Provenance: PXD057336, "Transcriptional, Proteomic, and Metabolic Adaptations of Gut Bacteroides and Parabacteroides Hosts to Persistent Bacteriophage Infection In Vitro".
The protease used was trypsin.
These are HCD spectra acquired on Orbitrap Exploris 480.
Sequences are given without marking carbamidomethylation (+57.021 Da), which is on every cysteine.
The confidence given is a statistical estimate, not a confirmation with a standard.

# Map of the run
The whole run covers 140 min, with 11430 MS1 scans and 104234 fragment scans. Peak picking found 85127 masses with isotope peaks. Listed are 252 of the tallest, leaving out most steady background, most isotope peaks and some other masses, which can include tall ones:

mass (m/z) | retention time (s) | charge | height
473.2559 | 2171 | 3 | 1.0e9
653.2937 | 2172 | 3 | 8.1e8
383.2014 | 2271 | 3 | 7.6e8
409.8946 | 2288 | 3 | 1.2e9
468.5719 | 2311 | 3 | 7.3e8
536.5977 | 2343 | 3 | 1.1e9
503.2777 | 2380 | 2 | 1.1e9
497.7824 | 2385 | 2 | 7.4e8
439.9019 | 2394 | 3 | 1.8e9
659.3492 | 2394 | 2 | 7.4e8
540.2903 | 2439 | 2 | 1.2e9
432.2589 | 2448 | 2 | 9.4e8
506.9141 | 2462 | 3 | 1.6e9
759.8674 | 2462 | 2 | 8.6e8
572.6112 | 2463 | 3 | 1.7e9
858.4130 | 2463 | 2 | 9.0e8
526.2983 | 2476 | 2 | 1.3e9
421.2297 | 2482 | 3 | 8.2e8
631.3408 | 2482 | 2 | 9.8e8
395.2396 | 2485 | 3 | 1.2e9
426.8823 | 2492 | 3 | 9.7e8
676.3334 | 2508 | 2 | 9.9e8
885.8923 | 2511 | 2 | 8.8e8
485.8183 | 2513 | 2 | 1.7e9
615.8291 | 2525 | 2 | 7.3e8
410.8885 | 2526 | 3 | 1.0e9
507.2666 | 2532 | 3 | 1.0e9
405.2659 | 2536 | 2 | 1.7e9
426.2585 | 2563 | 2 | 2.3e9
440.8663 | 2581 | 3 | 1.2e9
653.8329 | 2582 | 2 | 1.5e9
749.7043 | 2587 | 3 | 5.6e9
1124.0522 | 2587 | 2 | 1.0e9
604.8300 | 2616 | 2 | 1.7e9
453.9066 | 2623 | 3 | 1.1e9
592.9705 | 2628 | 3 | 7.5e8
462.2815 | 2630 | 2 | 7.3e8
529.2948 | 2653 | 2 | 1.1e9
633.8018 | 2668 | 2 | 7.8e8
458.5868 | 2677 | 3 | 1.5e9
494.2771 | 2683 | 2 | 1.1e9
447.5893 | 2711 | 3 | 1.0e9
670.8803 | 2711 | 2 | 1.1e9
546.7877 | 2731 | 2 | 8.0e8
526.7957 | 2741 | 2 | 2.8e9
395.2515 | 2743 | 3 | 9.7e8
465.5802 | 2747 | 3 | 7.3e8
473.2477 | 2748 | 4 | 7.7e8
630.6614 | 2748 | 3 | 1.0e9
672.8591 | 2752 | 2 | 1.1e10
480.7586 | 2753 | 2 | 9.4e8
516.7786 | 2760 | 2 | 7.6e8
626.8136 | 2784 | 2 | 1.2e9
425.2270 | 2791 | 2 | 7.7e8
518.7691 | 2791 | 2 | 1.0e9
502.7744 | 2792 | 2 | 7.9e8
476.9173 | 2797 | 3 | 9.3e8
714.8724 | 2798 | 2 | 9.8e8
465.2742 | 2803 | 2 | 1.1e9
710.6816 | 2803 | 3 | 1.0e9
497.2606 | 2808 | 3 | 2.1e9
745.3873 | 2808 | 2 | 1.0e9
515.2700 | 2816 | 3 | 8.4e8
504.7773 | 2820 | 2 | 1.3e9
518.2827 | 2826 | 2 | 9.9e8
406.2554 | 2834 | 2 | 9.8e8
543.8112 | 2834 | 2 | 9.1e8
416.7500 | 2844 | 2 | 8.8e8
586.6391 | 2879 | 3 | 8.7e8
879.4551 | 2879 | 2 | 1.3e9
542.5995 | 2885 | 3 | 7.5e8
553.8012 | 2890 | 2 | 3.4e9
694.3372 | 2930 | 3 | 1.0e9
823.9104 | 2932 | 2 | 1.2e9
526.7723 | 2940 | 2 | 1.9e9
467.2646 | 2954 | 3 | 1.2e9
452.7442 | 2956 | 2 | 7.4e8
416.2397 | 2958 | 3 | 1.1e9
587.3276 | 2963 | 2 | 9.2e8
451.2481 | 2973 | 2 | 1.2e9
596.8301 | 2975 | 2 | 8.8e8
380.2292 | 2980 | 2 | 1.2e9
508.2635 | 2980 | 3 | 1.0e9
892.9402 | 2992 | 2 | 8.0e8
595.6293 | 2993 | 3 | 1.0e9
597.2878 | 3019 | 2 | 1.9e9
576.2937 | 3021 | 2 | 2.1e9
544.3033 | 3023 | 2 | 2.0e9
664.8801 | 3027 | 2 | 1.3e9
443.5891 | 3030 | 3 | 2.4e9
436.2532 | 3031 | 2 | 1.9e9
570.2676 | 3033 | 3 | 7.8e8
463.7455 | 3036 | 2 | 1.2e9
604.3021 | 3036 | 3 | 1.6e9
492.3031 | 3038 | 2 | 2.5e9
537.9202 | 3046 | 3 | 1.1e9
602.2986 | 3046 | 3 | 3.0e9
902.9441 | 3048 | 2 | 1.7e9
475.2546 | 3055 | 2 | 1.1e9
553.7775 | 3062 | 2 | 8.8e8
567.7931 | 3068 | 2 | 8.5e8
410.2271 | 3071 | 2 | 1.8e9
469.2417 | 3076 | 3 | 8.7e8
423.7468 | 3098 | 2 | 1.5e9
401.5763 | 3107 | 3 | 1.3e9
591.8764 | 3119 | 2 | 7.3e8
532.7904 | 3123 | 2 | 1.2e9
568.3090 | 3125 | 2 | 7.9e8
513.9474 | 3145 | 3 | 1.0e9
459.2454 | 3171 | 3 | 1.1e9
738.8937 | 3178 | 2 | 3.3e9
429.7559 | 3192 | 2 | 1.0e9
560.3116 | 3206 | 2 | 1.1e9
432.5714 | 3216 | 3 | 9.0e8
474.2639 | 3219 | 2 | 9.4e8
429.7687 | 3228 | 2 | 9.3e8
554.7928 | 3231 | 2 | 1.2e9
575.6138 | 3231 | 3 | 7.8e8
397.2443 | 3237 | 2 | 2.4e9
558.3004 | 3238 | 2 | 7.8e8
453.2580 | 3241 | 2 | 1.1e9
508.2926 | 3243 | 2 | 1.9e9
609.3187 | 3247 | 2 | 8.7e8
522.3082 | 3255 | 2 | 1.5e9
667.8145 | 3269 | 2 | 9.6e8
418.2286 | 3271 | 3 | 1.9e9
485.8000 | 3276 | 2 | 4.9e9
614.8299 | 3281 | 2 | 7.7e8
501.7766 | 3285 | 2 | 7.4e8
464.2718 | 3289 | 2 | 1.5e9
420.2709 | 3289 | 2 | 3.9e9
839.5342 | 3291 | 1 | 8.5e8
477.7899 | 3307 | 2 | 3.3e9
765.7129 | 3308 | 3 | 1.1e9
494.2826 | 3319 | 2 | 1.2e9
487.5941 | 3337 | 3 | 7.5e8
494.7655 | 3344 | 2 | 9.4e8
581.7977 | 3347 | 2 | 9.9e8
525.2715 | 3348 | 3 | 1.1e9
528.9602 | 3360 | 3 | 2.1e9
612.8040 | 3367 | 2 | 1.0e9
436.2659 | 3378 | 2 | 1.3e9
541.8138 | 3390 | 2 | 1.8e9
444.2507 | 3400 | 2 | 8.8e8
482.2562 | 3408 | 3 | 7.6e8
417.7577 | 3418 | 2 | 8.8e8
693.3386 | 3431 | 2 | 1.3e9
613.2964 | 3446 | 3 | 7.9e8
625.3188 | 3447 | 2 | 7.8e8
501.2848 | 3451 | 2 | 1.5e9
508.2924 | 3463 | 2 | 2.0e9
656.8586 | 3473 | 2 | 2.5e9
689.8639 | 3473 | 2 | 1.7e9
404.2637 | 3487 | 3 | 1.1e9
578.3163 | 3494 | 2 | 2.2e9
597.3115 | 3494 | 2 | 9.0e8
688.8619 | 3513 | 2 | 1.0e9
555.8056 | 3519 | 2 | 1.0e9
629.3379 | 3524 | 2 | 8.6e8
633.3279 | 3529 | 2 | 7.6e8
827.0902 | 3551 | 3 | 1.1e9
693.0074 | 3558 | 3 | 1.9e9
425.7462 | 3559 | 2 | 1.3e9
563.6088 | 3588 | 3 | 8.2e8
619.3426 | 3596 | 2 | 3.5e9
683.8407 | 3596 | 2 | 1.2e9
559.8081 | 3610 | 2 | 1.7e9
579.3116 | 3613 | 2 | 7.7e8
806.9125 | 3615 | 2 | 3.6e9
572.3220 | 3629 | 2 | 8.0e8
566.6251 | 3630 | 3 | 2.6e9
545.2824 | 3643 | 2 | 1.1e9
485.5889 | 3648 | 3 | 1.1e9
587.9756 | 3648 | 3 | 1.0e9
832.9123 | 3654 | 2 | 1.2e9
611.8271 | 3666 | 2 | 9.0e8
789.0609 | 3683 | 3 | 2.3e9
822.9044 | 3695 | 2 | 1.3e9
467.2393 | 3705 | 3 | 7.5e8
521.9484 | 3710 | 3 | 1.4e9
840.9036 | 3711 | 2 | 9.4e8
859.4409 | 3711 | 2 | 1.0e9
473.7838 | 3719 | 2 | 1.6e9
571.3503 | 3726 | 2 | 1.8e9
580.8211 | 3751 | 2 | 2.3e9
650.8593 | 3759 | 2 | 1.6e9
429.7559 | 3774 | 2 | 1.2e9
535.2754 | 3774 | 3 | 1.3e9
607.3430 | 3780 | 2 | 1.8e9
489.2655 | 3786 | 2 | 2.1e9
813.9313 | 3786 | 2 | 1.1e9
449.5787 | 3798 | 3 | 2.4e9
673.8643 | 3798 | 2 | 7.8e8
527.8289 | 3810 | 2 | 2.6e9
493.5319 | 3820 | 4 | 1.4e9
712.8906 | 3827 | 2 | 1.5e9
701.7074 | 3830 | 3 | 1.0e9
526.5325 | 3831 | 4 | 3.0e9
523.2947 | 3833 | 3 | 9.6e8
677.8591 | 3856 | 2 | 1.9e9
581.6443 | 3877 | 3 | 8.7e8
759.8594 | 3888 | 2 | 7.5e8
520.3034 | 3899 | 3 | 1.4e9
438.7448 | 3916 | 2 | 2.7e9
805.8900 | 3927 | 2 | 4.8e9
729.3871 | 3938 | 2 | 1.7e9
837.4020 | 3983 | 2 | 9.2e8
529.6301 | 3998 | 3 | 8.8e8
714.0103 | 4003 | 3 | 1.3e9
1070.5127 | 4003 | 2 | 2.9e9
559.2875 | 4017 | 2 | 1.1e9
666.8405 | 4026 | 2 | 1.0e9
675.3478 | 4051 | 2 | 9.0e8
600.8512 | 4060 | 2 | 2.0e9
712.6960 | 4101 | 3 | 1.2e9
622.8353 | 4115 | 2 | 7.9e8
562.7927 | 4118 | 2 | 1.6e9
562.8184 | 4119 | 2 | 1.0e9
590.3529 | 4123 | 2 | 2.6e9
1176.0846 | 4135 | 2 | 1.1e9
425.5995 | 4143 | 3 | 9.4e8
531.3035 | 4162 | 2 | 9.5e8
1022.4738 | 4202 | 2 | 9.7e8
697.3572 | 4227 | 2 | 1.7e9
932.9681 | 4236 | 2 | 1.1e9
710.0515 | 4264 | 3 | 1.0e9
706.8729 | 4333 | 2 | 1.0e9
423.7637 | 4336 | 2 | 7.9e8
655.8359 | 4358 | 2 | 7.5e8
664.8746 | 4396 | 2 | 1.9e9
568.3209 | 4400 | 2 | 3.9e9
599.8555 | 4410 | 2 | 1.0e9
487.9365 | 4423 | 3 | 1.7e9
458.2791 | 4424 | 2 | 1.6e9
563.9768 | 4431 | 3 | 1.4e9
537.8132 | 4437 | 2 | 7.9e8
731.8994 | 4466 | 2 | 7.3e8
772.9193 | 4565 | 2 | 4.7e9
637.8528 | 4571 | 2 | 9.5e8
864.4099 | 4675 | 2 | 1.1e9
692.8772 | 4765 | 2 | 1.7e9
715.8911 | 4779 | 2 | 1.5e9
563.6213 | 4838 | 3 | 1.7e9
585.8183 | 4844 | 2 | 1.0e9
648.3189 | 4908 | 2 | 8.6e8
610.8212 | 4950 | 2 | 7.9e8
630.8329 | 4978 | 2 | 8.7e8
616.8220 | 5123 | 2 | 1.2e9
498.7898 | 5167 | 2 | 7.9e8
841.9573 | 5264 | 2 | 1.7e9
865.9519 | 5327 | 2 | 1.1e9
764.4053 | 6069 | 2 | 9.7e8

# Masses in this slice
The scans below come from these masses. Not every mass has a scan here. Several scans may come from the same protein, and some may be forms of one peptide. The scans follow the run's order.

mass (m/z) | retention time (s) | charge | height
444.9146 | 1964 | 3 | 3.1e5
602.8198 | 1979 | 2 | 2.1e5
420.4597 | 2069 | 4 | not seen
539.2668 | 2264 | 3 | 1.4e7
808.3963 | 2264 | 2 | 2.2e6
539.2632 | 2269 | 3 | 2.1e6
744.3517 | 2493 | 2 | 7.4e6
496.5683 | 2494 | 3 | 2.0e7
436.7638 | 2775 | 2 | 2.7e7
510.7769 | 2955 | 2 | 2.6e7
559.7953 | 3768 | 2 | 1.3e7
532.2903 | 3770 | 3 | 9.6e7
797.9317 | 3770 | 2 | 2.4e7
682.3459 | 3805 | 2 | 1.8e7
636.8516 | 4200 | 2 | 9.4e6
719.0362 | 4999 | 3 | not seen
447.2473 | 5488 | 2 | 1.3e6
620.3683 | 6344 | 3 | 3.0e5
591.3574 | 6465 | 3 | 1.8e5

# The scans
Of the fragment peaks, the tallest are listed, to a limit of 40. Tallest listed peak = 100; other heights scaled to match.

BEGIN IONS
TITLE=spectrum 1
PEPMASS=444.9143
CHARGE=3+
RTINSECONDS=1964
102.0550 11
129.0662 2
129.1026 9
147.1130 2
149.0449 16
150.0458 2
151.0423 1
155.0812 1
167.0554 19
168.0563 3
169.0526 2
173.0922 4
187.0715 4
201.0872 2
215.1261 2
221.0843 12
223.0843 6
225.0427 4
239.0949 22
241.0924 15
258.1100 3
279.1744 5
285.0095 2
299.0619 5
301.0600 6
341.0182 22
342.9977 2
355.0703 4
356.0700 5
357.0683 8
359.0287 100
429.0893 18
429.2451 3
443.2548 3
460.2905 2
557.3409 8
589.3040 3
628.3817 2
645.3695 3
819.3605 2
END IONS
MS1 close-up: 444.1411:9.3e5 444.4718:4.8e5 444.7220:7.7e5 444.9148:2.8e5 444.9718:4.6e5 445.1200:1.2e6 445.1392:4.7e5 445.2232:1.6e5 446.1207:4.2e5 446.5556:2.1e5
Peak identities: 147.1130 [y1 +K] | 460.2905 [y4 +QGK] | 645.3695 [y6 +AN] | 589.3040 [b5] | 129.1026 [y1-18] | 443.2548 [y4-17] | 102.0550 [immonium E]
Best candidate: KLM(ox)EAVANQGKK, probability 90%
From: 2,3-bisphosphoglycerate-dependent phosphoglycerate mutase (gpmA, A0A3E4L1F6, Bacteroides intestinalis) (or a close relative)

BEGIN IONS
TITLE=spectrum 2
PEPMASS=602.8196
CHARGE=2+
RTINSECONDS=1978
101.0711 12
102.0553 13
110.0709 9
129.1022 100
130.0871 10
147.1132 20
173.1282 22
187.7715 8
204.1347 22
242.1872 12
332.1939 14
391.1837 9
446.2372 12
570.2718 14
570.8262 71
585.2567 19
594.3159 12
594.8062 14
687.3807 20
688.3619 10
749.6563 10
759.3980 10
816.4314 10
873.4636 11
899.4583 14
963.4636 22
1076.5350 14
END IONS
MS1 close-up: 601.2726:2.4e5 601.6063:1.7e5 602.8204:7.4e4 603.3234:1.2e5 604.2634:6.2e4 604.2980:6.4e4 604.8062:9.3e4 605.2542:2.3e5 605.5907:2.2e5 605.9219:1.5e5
Peak identities: 147.1132 [y1 +K] | 204.1347 [y2 +G] | 332.1939 [y3 +Q] | 446.2372 [y4 +N] | 687.3807 [y7 +AVA] | 816.4314 [y8 +E] | 963.4636 [y9 +M(ox)] | 1076.5350 [y10 +L] | 242.1872 [b2 +KL] | 688.3619 [b6] | 759.3980 [b7 +A] | 873.4636 [b8 +N] | 129.1022 [y1-18] | 130.0871 [y1-17] | 899.4583 [y9-64] | 570.8262 [precursor-64^2] | 594.3159 [precursor-17^2] | 101.0711 [immonium Q] | 102.0553 [immonium E]
Best candidate: KLM(ox)EAVANQGK, probability 99%
From: 2,3-bisphosphoglycerate-dependent phosphoglycerate mutase (gpmA, A0A3E4L1F6, Bacteroides intestinalis) (or a close relative)

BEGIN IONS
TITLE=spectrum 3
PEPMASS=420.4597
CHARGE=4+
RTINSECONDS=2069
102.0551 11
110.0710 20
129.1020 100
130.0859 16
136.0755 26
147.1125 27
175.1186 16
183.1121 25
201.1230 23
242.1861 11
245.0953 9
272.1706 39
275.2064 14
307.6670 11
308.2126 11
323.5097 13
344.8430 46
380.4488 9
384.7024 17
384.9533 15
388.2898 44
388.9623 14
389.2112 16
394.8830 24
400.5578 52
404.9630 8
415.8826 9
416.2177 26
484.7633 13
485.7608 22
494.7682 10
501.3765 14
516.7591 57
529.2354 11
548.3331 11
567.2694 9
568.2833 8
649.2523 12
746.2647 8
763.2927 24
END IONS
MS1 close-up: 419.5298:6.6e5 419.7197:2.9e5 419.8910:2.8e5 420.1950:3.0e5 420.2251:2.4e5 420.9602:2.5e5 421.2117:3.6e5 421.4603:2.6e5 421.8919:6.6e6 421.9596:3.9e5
Peak identities: none
Best candidate: unidentified

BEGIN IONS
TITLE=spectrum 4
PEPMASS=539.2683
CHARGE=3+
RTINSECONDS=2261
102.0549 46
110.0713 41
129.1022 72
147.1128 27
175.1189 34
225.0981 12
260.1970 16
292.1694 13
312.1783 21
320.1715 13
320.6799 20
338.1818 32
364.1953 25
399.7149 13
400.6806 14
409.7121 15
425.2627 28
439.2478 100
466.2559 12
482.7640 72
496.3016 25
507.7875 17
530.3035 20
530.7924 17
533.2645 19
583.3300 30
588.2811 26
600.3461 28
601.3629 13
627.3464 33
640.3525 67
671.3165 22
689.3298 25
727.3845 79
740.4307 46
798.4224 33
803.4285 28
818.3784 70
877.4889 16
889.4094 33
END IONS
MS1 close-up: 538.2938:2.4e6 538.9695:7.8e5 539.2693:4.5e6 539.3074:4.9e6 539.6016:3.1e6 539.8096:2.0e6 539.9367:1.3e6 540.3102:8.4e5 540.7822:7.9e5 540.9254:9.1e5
Peak identities: 175.1189 [y1 +R] | 312.1783 [y2 +H] | 425.2627 [y3 +L] | 496.3016 [y4 +A] | 583.3300 [y5 +S] | 292.1694 [y5^2] | 640.3525 [y6 +G] | 320.6799 [y6^2] | 727.3845 [y7 +S] | 364.1953 [y7^2] | 798.4224 [y8 +A] | 399.7149 [y8^2] | 588.2811 [b5] | 689.3298 [b6 +T] | 818.3784 [b7 +E] | 889.4094 [b8 +A] | 671.3165 [b6-18] | 400.6806 [b7-18^2] | 533.2645 [precursor-18^3] | 102.0549 [immonium E] | 110.0713 [immonium H]
Best candidate: KGCLETEASGSALHR, probability 99%
From: N-acetylglucosamine repressor (nagC_2, A0A6N2RTE1, Bacteroides intestinalis)
Probably mixed in: ISHLTEHLK (2+, m/z 539.31): 147.1128 [y1] | 260.1970 [y2] | 338.1818 [b3] | 627.3464 [y5] | 740.4307 [y6] | 877.4889 [y7]

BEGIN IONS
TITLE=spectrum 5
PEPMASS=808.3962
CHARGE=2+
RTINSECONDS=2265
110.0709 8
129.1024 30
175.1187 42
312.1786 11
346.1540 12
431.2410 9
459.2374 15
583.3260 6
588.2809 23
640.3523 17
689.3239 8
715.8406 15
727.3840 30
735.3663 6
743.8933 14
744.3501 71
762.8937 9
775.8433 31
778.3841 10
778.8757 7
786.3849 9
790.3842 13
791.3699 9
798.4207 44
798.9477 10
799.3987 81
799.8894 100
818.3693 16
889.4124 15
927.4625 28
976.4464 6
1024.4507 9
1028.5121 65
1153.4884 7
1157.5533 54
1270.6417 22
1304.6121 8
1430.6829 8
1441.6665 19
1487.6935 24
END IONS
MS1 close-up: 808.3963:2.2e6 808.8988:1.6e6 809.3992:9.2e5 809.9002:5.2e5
The same neutral mass as scan 4, in a different charge state and at about the same time. Recurring here: scan 4's b7, b8, y1, y2, y5, y6, y7 and y8.
Peak identities: 175.1187 [y1 +R] | 312.1786 [y2 +H] | 583.3260 [y5 +SAL] | 640.3523 [y6 +G] | 727.3840 [y7 +S] | 798.4207 [y8 +A] | 927.4625 [y9 +E] | 1028.5121 [y10 +T] | 1157.5533 [y11 +E] | 1270.6417 [y12 +L] | 1430.6829 [y13 +C] | 715.8406 [y13^2] | 1487.6935 [y14 +G] | 744.3501 [y14^2] | 346.1540 [b3 +KGC] | 459.2374 [b4 +L] | 588.2809 [b5 +E] | 689.3239 [b6 +T] | 818.3693 [b7 +E] | 889.4124 [b8 +A] | 976.4464 [b9 +S] | 1304.6121 [b13] | 1441.6665 [b14 +H] | 431.2410 [a4] | 799.3987 [precursor-18^2] | 799.8894 [precursor-17^2] | 110.0709 [immonium H]
Best candidate: KGCLETEASGSALHR, probability 99%
From: N-acetylglucosamine repressor (nagC_2, A0A6N2RTE1, Bacteroides intestinalis)

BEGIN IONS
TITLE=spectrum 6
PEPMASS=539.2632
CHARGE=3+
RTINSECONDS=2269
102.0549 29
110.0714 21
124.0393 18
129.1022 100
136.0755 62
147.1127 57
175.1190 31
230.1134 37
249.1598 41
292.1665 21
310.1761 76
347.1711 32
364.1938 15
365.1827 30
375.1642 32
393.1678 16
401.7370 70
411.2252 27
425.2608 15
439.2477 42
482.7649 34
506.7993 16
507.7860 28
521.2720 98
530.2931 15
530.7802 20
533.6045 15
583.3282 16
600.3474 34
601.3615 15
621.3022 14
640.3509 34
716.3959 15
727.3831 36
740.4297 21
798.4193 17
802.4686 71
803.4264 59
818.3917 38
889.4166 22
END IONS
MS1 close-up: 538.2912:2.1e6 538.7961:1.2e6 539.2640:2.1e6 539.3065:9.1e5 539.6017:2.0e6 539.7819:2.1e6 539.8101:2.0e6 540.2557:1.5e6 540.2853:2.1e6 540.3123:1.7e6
The same neutral mass as scan 5, in a different charge state and at about the same time. Shared peaks include scan 5's b8, y1, y5, y6, y7 and y8.
Peak identities: 175.1190 [y1 +R] | 425.2608 [y3 +LH] | 583.3282 [y5 +SA] | 292.1665 [y5^2] | 640.3509 [y6 +G] | 727.3831 [y7 +S] | 364.1938 [y7^2] | 798.4193 [y8 +A] | 889.4166 [b8] | 102.0549 [immonium E] | 110.0714 [immonium H]
Best candidate: KGCLETEASGSALHR, probability 90%
From: N-acetylglucosamine repressor (nagC_2, A0A6N2RTE1, Bacteroides intestinalis)

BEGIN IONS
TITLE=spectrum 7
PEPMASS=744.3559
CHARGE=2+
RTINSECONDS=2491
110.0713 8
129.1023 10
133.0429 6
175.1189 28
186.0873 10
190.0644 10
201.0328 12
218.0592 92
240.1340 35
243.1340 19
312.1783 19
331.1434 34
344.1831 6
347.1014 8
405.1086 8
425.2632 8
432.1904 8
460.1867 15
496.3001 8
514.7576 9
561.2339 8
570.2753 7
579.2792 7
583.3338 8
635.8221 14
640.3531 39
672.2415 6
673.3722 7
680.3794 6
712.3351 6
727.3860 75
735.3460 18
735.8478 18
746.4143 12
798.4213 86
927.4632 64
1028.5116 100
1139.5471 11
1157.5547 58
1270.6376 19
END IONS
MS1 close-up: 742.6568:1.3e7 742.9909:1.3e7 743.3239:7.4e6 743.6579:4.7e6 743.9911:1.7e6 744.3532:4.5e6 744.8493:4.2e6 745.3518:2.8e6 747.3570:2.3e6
Relative to scan 6, the neutral mass is about 128.07 Da lighter. The peaks in common include that scan's y1, y3, y5, y6, y7 and y8.
Peak identities: 175.1189 [y1 +R] | 312.1783 [y2 +H] | 425.2632 [y3 +L] | 496.3001 [y4 +A] | 583.3338 [y5 +S] | 640.3531 [y6 +G] | 727.3860 [y7 +S] | 798.4213 [y8 +A] | 927.4632 [y9 +E] | 1028.5116 [y10 +T] | 514.7576 [y10^2] | 1157.5547 [y11 +E] | 579.2792 [y11^2] | 1270.6376 [y12 +L] | 635.8221 [y12^2] | 218.0592 [b2 +GC] | 331.1434 [b3 +L] | 460.1867 [b4 +E] | 561.2339 [b5 +T] | 1139.5471 [y11-18] | 570.2753 [y11-18^2] | 190.0644 [a2] | 432.1904 [a4] | 735.3460 [precursor-18^2] | 243.1340 [LE internal] | 344.1831 [LET internal] | 110.0713 [immonium H] | 133.0429 [immonium C(cam)] | 735.8478 [precursor-18^2+i]
Best candidate: GCLETEASGSALHR, probability 90%
From: N-acetylglucosamine repressor (nagC_2, A0A6N2RTE1, Bacteroides intestinalis)

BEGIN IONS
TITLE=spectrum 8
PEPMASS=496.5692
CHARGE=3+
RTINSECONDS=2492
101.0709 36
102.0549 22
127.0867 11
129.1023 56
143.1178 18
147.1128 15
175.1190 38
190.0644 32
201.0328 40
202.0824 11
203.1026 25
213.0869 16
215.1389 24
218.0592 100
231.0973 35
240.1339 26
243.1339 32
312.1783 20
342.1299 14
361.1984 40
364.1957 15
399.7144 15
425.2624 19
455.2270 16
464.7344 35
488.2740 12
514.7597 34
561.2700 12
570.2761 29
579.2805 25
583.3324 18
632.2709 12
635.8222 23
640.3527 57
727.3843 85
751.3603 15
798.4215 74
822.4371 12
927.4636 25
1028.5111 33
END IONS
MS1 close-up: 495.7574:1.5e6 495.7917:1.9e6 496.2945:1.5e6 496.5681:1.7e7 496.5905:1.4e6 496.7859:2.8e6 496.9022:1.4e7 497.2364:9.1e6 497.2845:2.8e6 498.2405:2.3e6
The same neutral mass as scan 7, in a different charge state and at about the same time. Shared peaks include scan 7's y6, y7, y8, y9, y10, y10^2, y11^2 and y12^2.
Peak identities: 175.1190 [y1 +R] | 312.1783 [y2 +H] | 425.2624 [y3 +L] | 583.3324 [y5 +SA] | 640.3527 [y6 +G] | 727.3843 [y7 +S] | 364.1957 [y7^2] | 798.4215 [y8 +A] | 399.7144 [y8^2] | 927.4636 [y9 +E] | 1028.5111 [y10 +T] | 514.7597 [y10^2] | 579.2805 [y11^2 +E] | 635.8222 [y12^2 +L] | 218.0592 [b2 +GC] | 455.2270 [y9-18^2] | 570.2761 [y11-18^2] | 190.0644 [a2] | 203.1026 [ET-28 internal] | 213.0869 [ET-18 internal] | 215.1389 [LE-28 internal] | 231.0973 [ET internal] | 243.1339 [LE internal] | 102.0549 [immonium E]
Best candidate: GCLETEASGSALHR, probability 99%
From: N-acetylglucosamine repressor (nagC_2, A0A6N2RTE1, Bacteroides intestinalis)

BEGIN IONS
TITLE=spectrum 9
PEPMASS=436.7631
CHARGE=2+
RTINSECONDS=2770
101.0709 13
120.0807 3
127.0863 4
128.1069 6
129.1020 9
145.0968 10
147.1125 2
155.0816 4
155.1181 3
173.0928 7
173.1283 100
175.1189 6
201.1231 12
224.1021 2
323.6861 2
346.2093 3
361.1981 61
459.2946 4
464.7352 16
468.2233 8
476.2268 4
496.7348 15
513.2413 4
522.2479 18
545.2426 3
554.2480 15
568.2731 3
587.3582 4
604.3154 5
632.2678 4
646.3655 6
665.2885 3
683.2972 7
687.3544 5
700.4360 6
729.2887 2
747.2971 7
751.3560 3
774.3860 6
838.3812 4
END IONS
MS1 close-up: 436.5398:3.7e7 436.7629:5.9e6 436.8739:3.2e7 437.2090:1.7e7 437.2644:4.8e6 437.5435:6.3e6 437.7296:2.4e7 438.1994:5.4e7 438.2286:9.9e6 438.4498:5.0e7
Peak identities: 147.1125 [y1 +K] | 346.2093 [y4 +AAG] | 459.2946 [y5 +L] | 587.3582 [y6 +Q] | 700.4360 [y7 +L] | 173.0928 [b2 +TA] | 129.1020 [y1-18] | 155.0816 [b2-18] | 145.0968 [a2] | 101.0709 [immonium Q]
Best candidate: TALQLAAGK, probability 85%; other, probability 15%
From: Methyltransferase domain-containing protein (EAJ06_05165, A0A4Q5HHY9, Bacteroides intestinalis)

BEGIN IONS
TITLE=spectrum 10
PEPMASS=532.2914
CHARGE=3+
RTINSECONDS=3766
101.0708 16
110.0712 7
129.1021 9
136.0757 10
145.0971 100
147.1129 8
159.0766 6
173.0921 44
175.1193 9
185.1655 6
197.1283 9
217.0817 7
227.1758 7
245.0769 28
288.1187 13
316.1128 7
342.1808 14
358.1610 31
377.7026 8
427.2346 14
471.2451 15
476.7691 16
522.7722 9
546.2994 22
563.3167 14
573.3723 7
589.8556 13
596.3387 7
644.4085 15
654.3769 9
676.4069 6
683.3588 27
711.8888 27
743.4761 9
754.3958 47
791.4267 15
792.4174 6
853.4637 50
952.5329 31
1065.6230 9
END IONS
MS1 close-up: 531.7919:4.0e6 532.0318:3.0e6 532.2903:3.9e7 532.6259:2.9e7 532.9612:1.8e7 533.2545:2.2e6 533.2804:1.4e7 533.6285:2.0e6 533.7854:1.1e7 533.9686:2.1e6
Peak identities: 175.1193 [y1 +R] | 546.2994 [y5] | 683.3588 [y6 +H] | 342.1808 [y6^2] | 754.3958 [y7 +A] | 377.7026 [y7^2] | 853.4637 [y8 +V] | 427.2346 [y8^2] | 952.5329 [y9 +V] | 476.7691 [y9^2] | 1065.6230 [y10 +L] | 589.8556 [y11^2 +L] | 654.3769 [y12^2 +E] | 711.8888 [y13^2 +D] | 173.0921 [b2 +TA] | 288.1187 [b3 +D] | 145.0971 [a2] | 217.0817 [DE-28 internal] | 227.1758 [LL internal] | 245.0769 [DE internal] | 316.1128 [ADE internal] | 358.1610 [DEL internal] | 471.2451 [DELL internal] | 110.0712 [immonium H]
Best candidate: TADELLVVAHGNSLR, probability 99%
From: 2,3-bisphosphoglycerate-dependent phosphoglycerate mutase (gpmA, A0A3E4L1F6, Bacteroides intestinalis)

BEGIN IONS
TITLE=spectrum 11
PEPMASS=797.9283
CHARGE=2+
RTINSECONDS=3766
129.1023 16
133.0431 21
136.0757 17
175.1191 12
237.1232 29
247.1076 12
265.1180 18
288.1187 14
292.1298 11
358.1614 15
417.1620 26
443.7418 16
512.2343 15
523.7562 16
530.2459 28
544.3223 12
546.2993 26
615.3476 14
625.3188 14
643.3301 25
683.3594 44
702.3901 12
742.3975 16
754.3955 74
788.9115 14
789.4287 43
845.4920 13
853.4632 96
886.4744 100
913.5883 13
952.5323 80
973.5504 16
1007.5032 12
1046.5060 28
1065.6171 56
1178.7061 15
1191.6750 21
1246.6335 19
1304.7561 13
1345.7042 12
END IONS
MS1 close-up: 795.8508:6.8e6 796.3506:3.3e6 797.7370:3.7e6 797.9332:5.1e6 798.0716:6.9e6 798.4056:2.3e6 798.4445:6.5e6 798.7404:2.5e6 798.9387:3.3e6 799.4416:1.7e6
The same neutral mass as scan 10, in a different charge state and at about the same time. The peaks in common include scan 10's b3, y1, y5, y6, y7, y8, y9 and y10.
Peak identities: 175.1191 [y1 +R] | 546.2993 [y5] | 683.3594 [y6 +H] | 754.3955 [y7 +A] | 853.4632 [y8 +V] | 952.5323 [y9 +V] | 1065.6171 [y10 +L] | 1178.7061 [y11 +L] | 288.1187 [b3 +TAD] | 417.1620 [b4 +E] | 530.2459 [b5 +L] | 643.3301 [b6 +L] | 742.3975 [b7 +V] | 512.2343 [b5-18] | 625.3188 [b6-18] | 358.1614 [DEL internal]
Best candidate: TADELLVVAHGNSLR, probability 99%
From: 2,3-bisphosphoglycerate-dependent phosphoglycerate mutase (gpmA, A0A3E4L1F6, Bacteroides intestinalis)
Probably mixed in: YTVTIEKGDPAAVCPSSAGAIAGR (3+, m/z 797.74): 265.1180 [b2] | 544.3223 [y6] | 702.3901 [y8] | 886.4744 [y10] | 1007.5032 [b9] | 1046.5060 [y11] | 1246.6335 [b12] | 1345.7042 [b13]

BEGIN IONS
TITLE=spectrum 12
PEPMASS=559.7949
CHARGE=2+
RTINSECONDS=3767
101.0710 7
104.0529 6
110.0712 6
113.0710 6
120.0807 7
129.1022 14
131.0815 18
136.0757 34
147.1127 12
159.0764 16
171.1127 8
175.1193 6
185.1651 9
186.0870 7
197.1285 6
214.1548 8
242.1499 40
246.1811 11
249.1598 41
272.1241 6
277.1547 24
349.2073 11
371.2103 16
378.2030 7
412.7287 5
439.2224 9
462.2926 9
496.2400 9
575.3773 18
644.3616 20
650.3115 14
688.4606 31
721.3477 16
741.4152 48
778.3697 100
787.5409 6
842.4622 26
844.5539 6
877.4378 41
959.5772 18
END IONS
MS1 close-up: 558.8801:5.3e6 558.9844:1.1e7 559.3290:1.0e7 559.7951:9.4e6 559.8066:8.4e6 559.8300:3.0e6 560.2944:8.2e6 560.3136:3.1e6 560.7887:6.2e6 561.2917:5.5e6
Peak identities: 175.1193 [y1 +R] | 650.3115 [y5] | 721.3477 [y6 +A] | 778.3697 [y7 +G] | 877.4378 [y8 +V] | 439.2224 [y8^2] | 242.1499 [b3 +AGI] | 101.0710 [a2] | 214.1548 [a3] | 104.0529 [immonium M]
Best candidate: AGIVGACMLAR, probability 99%
From: N-acetylglucosamine repressor (nagC_2, A0A6N2RTE1, Bacteroides intestinalis)
Probably mixed in: YLTPPSVDVK (2+, m/z 559.80): 147.1127 [y1] | 246.1811 [y2] | 277.1547 [b2] | 378.2030 [b3] | 644.3616 [y6] | 741.4152 [y7] | 842.4622 [y8]

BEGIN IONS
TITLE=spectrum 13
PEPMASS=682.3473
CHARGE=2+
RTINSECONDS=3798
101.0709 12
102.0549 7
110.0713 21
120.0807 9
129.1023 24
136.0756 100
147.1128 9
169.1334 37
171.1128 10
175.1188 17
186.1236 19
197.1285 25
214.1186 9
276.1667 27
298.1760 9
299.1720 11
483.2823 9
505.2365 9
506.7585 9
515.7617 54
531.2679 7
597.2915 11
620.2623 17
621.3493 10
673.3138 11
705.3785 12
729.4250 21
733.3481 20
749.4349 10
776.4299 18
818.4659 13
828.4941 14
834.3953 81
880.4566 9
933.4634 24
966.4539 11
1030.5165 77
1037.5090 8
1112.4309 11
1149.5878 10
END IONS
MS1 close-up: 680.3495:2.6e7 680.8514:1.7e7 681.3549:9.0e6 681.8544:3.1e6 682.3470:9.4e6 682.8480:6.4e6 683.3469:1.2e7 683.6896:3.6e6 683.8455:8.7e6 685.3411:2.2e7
Peak identities: 175.1188 [y1 +R] | 276.1667 [y2 +T] | 505.2365 [y4 +ND] | 620.2623 [y5 +D] | 733.3481 [y6 +I] | 834.3953 [y7 +T] | 933.4634 [y8 +V] | 1030.5165 [y9 +P] | 515.7617 [y9^2] | 597.2915 [y10^2 +Y] | 171.1128 [b2 +LG] | 506.7585 [y9-18^2] | 169.1334 [PV-28 internal] | 197.1285 [PV internal] | 298.1760 [PVT internal] | 136.0756 [immonium Y]
Best candidate: LGYPVTIDNDTR, probability 99%
From: N-acetylglucosamine repressor (nagC_2, A0A6N2RTE1, Bacteroides intestinalis)

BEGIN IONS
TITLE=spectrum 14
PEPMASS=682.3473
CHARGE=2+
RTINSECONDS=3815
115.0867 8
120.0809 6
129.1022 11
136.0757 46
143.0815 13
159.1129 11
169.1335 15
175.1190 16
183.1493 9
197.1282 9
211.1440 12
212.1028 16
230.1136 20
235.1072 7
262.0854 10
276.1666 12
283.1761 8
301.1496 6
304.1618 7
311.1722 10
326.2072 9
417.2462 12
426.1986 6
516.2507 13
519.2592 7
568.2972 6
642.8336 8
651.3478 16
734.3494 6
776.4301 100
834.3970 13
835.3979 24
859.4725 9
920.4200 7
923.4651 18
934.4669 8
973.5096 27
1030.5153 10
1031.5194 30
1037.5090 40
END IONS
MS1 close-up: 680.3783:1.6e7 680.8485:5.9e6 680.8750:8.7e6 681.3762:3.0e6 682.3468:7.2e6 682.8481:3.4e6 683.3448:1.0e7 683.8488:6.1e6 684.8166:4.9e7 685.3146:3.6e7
The same precursor as scan 13 and at about the same time. Shared peaks include that scan's y1, y2, y7 and y9.
Peak identities: 175.1190 [y1 +R] | 276.1666 [y2 +T] | 834.3970 [y7] | 1030.5153 [y9 +PV] | 973.5096 [b9] | 136.0757 [immonium Y]
Best candidate: LGYPVTIDNDTR, probability 99%
From: N-acetylglucosamine repressor (nagC_2, A0A6N2RTE1, Bacteroides intestinalis)
Probably mixed in: AASVNM(ox)PYVIER (2+, m/z 683.35): 143.0815 [b2] | 230.1136 [b3] | 304.1618 [y2] | 417.2462 [y3] | 776.4301 [y6] | 923.4651 [y7] | 1037.5090 [y8]

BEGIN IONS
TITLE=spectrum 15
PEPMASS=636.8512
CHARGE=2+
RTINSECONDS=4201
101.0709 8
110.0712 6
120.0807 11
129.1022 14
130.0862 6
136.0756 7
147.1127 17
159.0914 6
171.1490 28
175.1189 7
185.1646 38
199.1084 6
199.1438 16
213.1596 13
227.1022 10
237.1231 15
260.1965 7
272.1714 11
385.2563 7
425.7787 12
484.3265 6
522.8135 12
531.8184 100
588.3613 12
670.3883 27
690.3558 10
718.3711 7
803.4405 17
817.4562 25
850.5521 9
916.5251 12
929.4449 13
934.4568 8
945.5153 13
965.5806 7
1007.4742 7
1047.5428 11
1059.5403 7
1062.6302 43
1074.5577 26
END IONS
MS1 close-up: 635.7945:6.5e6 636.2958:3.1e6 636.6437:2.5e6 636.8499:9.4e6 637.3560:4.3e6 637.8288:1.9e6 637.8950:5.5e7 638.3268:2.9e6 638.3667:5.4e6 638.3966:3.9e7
Peak identities: 175.1189 [y1 +R] | 272.1714 [y2 +P] | 385.2563 [y3 +L] | 484.3265 [y4 +V] | 670.3883 [y6 +GE] | 817.4562 [y7 +F] | 945.5153 [y8 +Q] | 1074.5577 [y9 +E] | 199.1438 [b2 +VV] | 171.1490 [a2] | 101.0709 [immonium Q] | 120.0807 [immonium F]
Best candidate: VVEQFGEVLPR, probability 99%
From: DUF1593 domain-containing protein (DW712_10560, A0A414LBR0, Bacteroides intestinalis)

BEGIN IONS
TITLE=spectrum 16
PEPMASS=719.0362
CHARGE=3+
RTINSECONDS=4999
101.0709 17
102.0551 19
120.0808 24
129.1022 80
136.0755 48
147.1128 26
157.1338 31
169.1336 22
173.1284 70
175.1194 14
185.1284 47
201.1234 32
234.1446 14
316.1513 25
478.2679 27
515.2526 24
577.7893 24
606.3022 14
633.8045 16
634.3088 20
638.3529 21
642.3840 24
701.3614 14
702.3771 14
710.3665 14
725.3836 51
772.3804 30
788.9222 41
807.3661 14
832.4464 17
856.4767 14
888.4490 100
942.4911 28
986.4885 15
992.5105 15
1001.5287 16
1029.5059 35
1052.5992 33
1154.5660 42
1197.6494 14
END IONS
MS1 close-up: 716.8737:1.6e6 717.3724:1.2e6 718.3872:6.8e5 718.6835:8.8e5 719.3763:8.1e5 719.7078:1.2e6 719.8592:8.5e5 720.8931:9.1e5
Peak identities: 147.1128 [y1 +K] | 234.1446 [y2 +S] | 638.3529 [y6] | 725.3836 [y7 +S] | 888.4490 [y8 +Y] | 1001.5287 [y9 +I] | 185.1284 [b2 +IA] | 1154.5660 [b11] | 577.7893 [b11^2] | 129.1022 [y1-18] | 157.1338 [a2] | 102.0551 [immonium E] | 120.0808 [immonium F] | 136.0755 [immonium Y]
Best candidate: IALNDKSPADEIYSTFGVSK, probability 90%
From: GntR family transcriptional regulator (BILFYP9_04393, A0A6N2X8G0, Bacteroides intestinalis)

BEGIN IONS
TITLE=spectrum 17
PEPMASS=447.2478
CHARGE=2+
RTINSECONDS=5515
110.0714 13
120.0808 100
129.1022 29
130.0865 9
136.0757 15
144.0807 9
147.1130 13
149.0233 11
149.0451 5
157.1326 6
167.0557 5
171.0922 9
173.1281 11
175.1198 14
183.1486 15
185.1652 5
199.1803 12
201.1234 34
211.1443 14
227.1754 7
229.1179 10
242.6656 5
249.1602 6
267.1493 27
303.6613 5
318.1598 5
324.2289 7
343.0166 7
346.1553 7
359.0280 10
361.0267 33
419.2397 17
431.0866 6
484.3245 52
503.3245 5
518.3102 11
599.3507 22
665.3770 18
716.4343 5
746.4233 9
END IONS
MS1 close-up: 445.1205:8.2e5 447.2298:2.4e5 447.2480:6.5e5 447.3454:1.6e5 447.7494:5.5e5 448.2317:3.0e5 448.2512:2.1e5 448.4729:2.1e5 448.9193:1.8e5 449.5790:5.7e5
Peak identities: 175.1198 [y1 +R] | 419.2397 [y3 +PF] | 518.3102 [y4 +V] | 665.3770 [y5 +F] | 229.1179 [b2 +DL] | 201.1234 [a2] | 120.0808 [immonium F]
Best candidate: DLFVPFR, probability 75%; FFDPVLR, probability 15%; other, probability 10%
From: GntR family transcriptional regulator (BILFYP9_04393, A0A6N2X8G0, Bacteroides intestinalis), if the peptide is right

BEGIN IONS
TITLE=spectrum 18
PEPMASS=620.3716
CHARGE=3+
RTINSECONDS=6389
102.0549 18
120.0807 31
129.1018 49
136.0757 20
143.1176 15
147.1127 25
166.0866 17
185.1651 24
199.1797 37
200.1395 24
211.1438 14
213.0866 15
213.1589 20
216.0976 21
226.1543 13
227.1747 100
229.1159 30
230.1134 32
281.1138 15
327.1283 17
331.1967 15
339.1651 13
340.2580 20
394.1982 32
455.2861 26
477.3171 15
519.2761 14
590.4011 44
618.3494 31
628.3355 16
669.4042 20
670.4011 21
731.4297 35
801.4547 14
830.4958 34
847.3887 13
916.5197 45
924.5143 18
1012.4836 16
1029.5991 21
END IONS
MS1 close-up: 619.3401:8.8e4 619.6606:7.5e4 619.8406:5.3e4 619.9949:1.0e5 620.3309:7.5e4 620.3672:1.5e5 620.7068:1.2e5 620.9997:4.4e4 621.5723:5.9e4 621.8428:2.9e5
Peak identities: 331.1967 [y3 +PKS] | 519.2761 [y5 +TS] | 618.3494 [y6 +V] | 731.4297 [y7 +L] | 830.4958 [y8 +V] | 477.3171 [b4] | 590.4011 [b5 +L] | 916.5197 [b9] | 1029.5991 [b10 +I] | 327.1283 [PGDG internal] | 340.2580 [LIL internal]
Best candidate: HLILLPGDGIVLVTSPKS, probability 90%
From: GntR family transcriptional regulator (BILFYP9_04393, A0A6N2X8G0, Bacteroides intestinalis)

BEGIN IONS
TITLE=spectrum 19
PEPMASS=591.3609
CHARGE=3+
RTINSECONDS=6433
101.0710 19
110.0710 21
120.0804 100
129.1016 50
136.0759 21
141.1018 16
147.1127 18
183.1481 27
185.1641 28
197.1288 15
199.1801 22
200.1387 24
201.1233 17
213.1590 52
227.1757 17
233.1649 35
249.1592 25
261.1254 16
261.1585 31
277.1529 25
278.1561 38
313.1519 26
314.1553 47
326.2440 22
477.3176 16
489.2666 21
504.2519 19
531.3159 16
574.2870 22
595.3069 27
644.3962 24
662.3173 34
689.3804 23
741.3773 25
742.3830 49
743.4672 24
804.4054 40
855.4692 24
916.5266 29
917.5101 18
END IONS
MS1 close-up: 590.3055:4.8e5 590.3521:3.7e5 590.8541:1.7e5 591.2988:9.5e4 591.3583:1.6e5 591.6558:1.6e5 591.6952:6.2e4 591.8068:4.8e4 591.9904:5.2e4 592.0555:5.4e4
Compared with scan 18, this peptide measures about 87.03 Da lighter. Shared peaks include scan 18's b4 and b9. Moved by the same mass: that scan's y6 to 531.3159 (y5 here), y7 to 644.3962 (y6 here), y8 to 743.4672 (y7 here).
Peak identities: 147.1127 [y1 +K] | 531.3159 [y5] | 644.3962 [y6 +L] | 743.4672 [y7 +V] | 477.3176 [b4] | 916.5266 [b9] | 129.1016 [y1-18] | 110.0710 [immonium H]
Best candidate: HLILLPGDGIVLVTSPK, probability 90%
From: GntR family transcriptional regulator (BILFYP9_04393, A0A6N2X8G0, Bacteroides intestinalis)

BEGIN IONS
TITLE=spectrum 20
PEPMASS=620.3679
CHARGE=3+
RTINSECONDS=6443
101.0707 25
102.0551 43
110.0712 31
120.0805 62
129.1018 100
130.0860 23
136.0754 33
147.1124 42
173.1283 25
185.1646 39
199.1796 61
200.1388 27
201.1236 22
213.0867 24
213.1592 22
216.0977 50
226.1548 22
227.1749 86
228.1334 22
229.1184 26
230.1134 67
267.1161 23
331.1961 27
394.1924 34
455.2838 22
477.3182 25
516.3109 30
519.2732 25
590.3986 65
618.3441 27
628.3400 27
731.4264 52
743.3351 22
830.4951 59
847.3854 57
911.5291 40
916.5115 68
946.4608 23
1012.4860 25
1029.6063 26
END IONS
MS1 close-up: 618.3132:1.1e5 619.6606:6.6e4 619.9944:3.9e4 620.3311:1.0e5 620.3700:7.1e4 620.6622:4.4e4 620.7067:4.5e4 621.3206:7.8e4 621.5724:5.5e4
The same precursor as scan 18. The peaks in common include scan 18's b5, b9, b10, y3, y5, y6, y7 and y8.
Peak identities: 331.1961 [y3 +PKS] | 519.2732 [y5 +TS] | 618.3441 [y6 +V] | 731.4264 [y7 +L] | 830.4951 [y8 +V] | 477.3182 [b4] | 590.3986 [b5 +L] | 916.5115 [b9] | 1029.6063 [b10 +I] | 110.0712 [immonium H]
Best candidate: HLILLPGDGIVLVTSPKS, probability 90%
From: GntR family transcriptional regulator (BILFYP9_04393, A0A6N2X8G0, Bacteroides intestinalis)

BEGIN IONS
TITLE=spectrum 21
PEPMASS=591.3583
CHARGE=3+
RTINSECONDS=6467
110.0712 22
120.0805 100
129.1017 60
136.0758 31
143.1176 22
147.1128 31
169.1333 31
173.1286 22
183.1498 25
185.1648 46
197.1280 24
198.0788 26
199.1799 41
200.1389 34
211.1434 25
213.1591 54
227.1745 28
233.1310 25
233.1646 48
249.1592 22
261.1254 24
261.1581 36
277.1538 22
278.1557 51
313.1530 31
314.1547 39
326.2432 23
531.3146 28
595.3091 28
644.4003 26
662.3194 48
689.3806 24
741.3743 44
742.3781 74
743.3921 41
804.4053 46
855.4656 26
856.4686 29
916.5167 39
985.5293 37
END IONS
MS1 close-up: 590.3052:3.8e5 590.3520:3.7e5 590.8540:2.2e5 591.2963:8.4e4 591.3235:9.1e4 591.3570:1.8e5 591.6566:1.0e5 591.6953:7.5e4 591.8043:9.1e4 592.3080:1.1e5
Same precursor as scan 19. Recurring here: that scan's b9, y1, y5 and y6.
Peak identities: 147.1128 [y1 +K] | 531.3146 [y5] | 644.4003 [y6 +L] | 916.5167 [b9] | 129.1017 [y1-18] | 110.0712 [immonium H]
Best candidate: HLILLPGDGIVLVTSPK, probability 90%
From: GntR family transcriptional regulator (BILFYP9_04393, A0A6N2X8G0, Bacteroides intestinalis)

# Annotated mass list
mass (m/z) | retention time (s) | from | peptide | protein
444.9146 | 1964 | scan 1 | KLM(ox)EAVANQGKK | gpmA (or a close relative)
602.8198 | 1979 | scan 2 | KLM(ox)EAVANQGK | gpmA (or a close relative)
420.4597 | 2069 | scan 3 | unlabelled | -
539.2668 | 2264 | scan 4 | KGCLETEASGSALHR | N-acetylglucosamine repressor (A0A6N2RTE1)
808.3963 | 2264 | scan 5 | KGCLETEASGSALHR | N-acetylglucosamine repressor (A0A6N2RTE1)
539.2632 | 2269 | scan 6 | KGCLETEASGSALHR | N-acetylglucosamine repressor (A0A6N2RTE1)
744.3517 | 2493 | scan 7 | GCLETEASGSALHR | N-acetylglucosamine repressor (A0A6N2RTE1)
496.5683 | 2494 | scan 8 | GCLETEASGSALHR | N-acetylglucosamine repressor (A0A6N2RTE1)
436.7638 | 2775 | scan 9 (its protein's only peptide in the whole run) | TALQLAAGK | Methyltransferase domain-containing protein (A0A4Q5HHY9) (rests on one peptide)
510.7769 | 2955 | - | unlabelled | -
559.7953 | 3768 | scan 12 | AGIVGACMLAR | N-acetylglucosamine repressor (A0A6N2RTE1)
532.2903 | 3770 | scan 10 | TADELLVVAHGNSLR | gpmA
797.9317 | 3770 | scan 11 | TADELLVVAHGNSLR | gpmA
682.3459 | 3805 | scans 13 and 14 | LGYPVTIDNDTR | N-acetylglucosamine repressor (A0A6N2RTE1)
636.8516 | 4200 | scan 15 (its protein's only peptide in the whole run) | VVEQFGEVLPR | DUF1593 domain-containing protein (A0A414LBR0) (rests on one peptide)
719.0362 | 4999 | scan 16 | IALNDKSPADEIYSTFGVSK | GntR family transcriptional regulator (A0A6N2X8G0)
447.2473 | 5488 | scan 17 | DLFVPFR (uncertain) | GntR family transcriptional regulator (A0A6N2X8G0), if the peptide is right
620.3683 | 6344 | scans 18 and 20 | HLILLPGDGIVLVTSPKS | GntR family transcriptional regulator (A0A6N2X8G0)
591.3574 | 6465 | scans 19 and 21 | HLILLPGDGIVLVTSPK | GntR family transcriptional regulator (A0A6N2X8G0)

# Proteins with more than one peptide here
- Scans 1, 2, 10 and 11: 3 peptides of 2,3-bisphosphoglycerate-dependent phosphoglycerate mutase (gpmA, A0A3E4L1F6, Bacteroides intestinalis). These scans cover residues 173-187 and 236-247 of its 247 residues. 2 of the peptides could also come from a close relative.
- Scans 4, 5, 6, 7, 8, 12, 13 and 14: 4 peptides of N-acetylglucosamine repressor (nagC_2, A0A6N2RTE1, Bacteroides intestinalis). These scans cover residues 190-201, 266-280 and 391-401 of its 409 residues.
- Scans 16, 18, 19, 20 and 21: 3 peptides of GntR family transcriptional regulator (BILFYP9_04393, A0A6N2X8G0, Bacteroides intestinalis). These scans cover residues 232-251 and 265-282 of its 282 residues. Scan 17 may belong here too.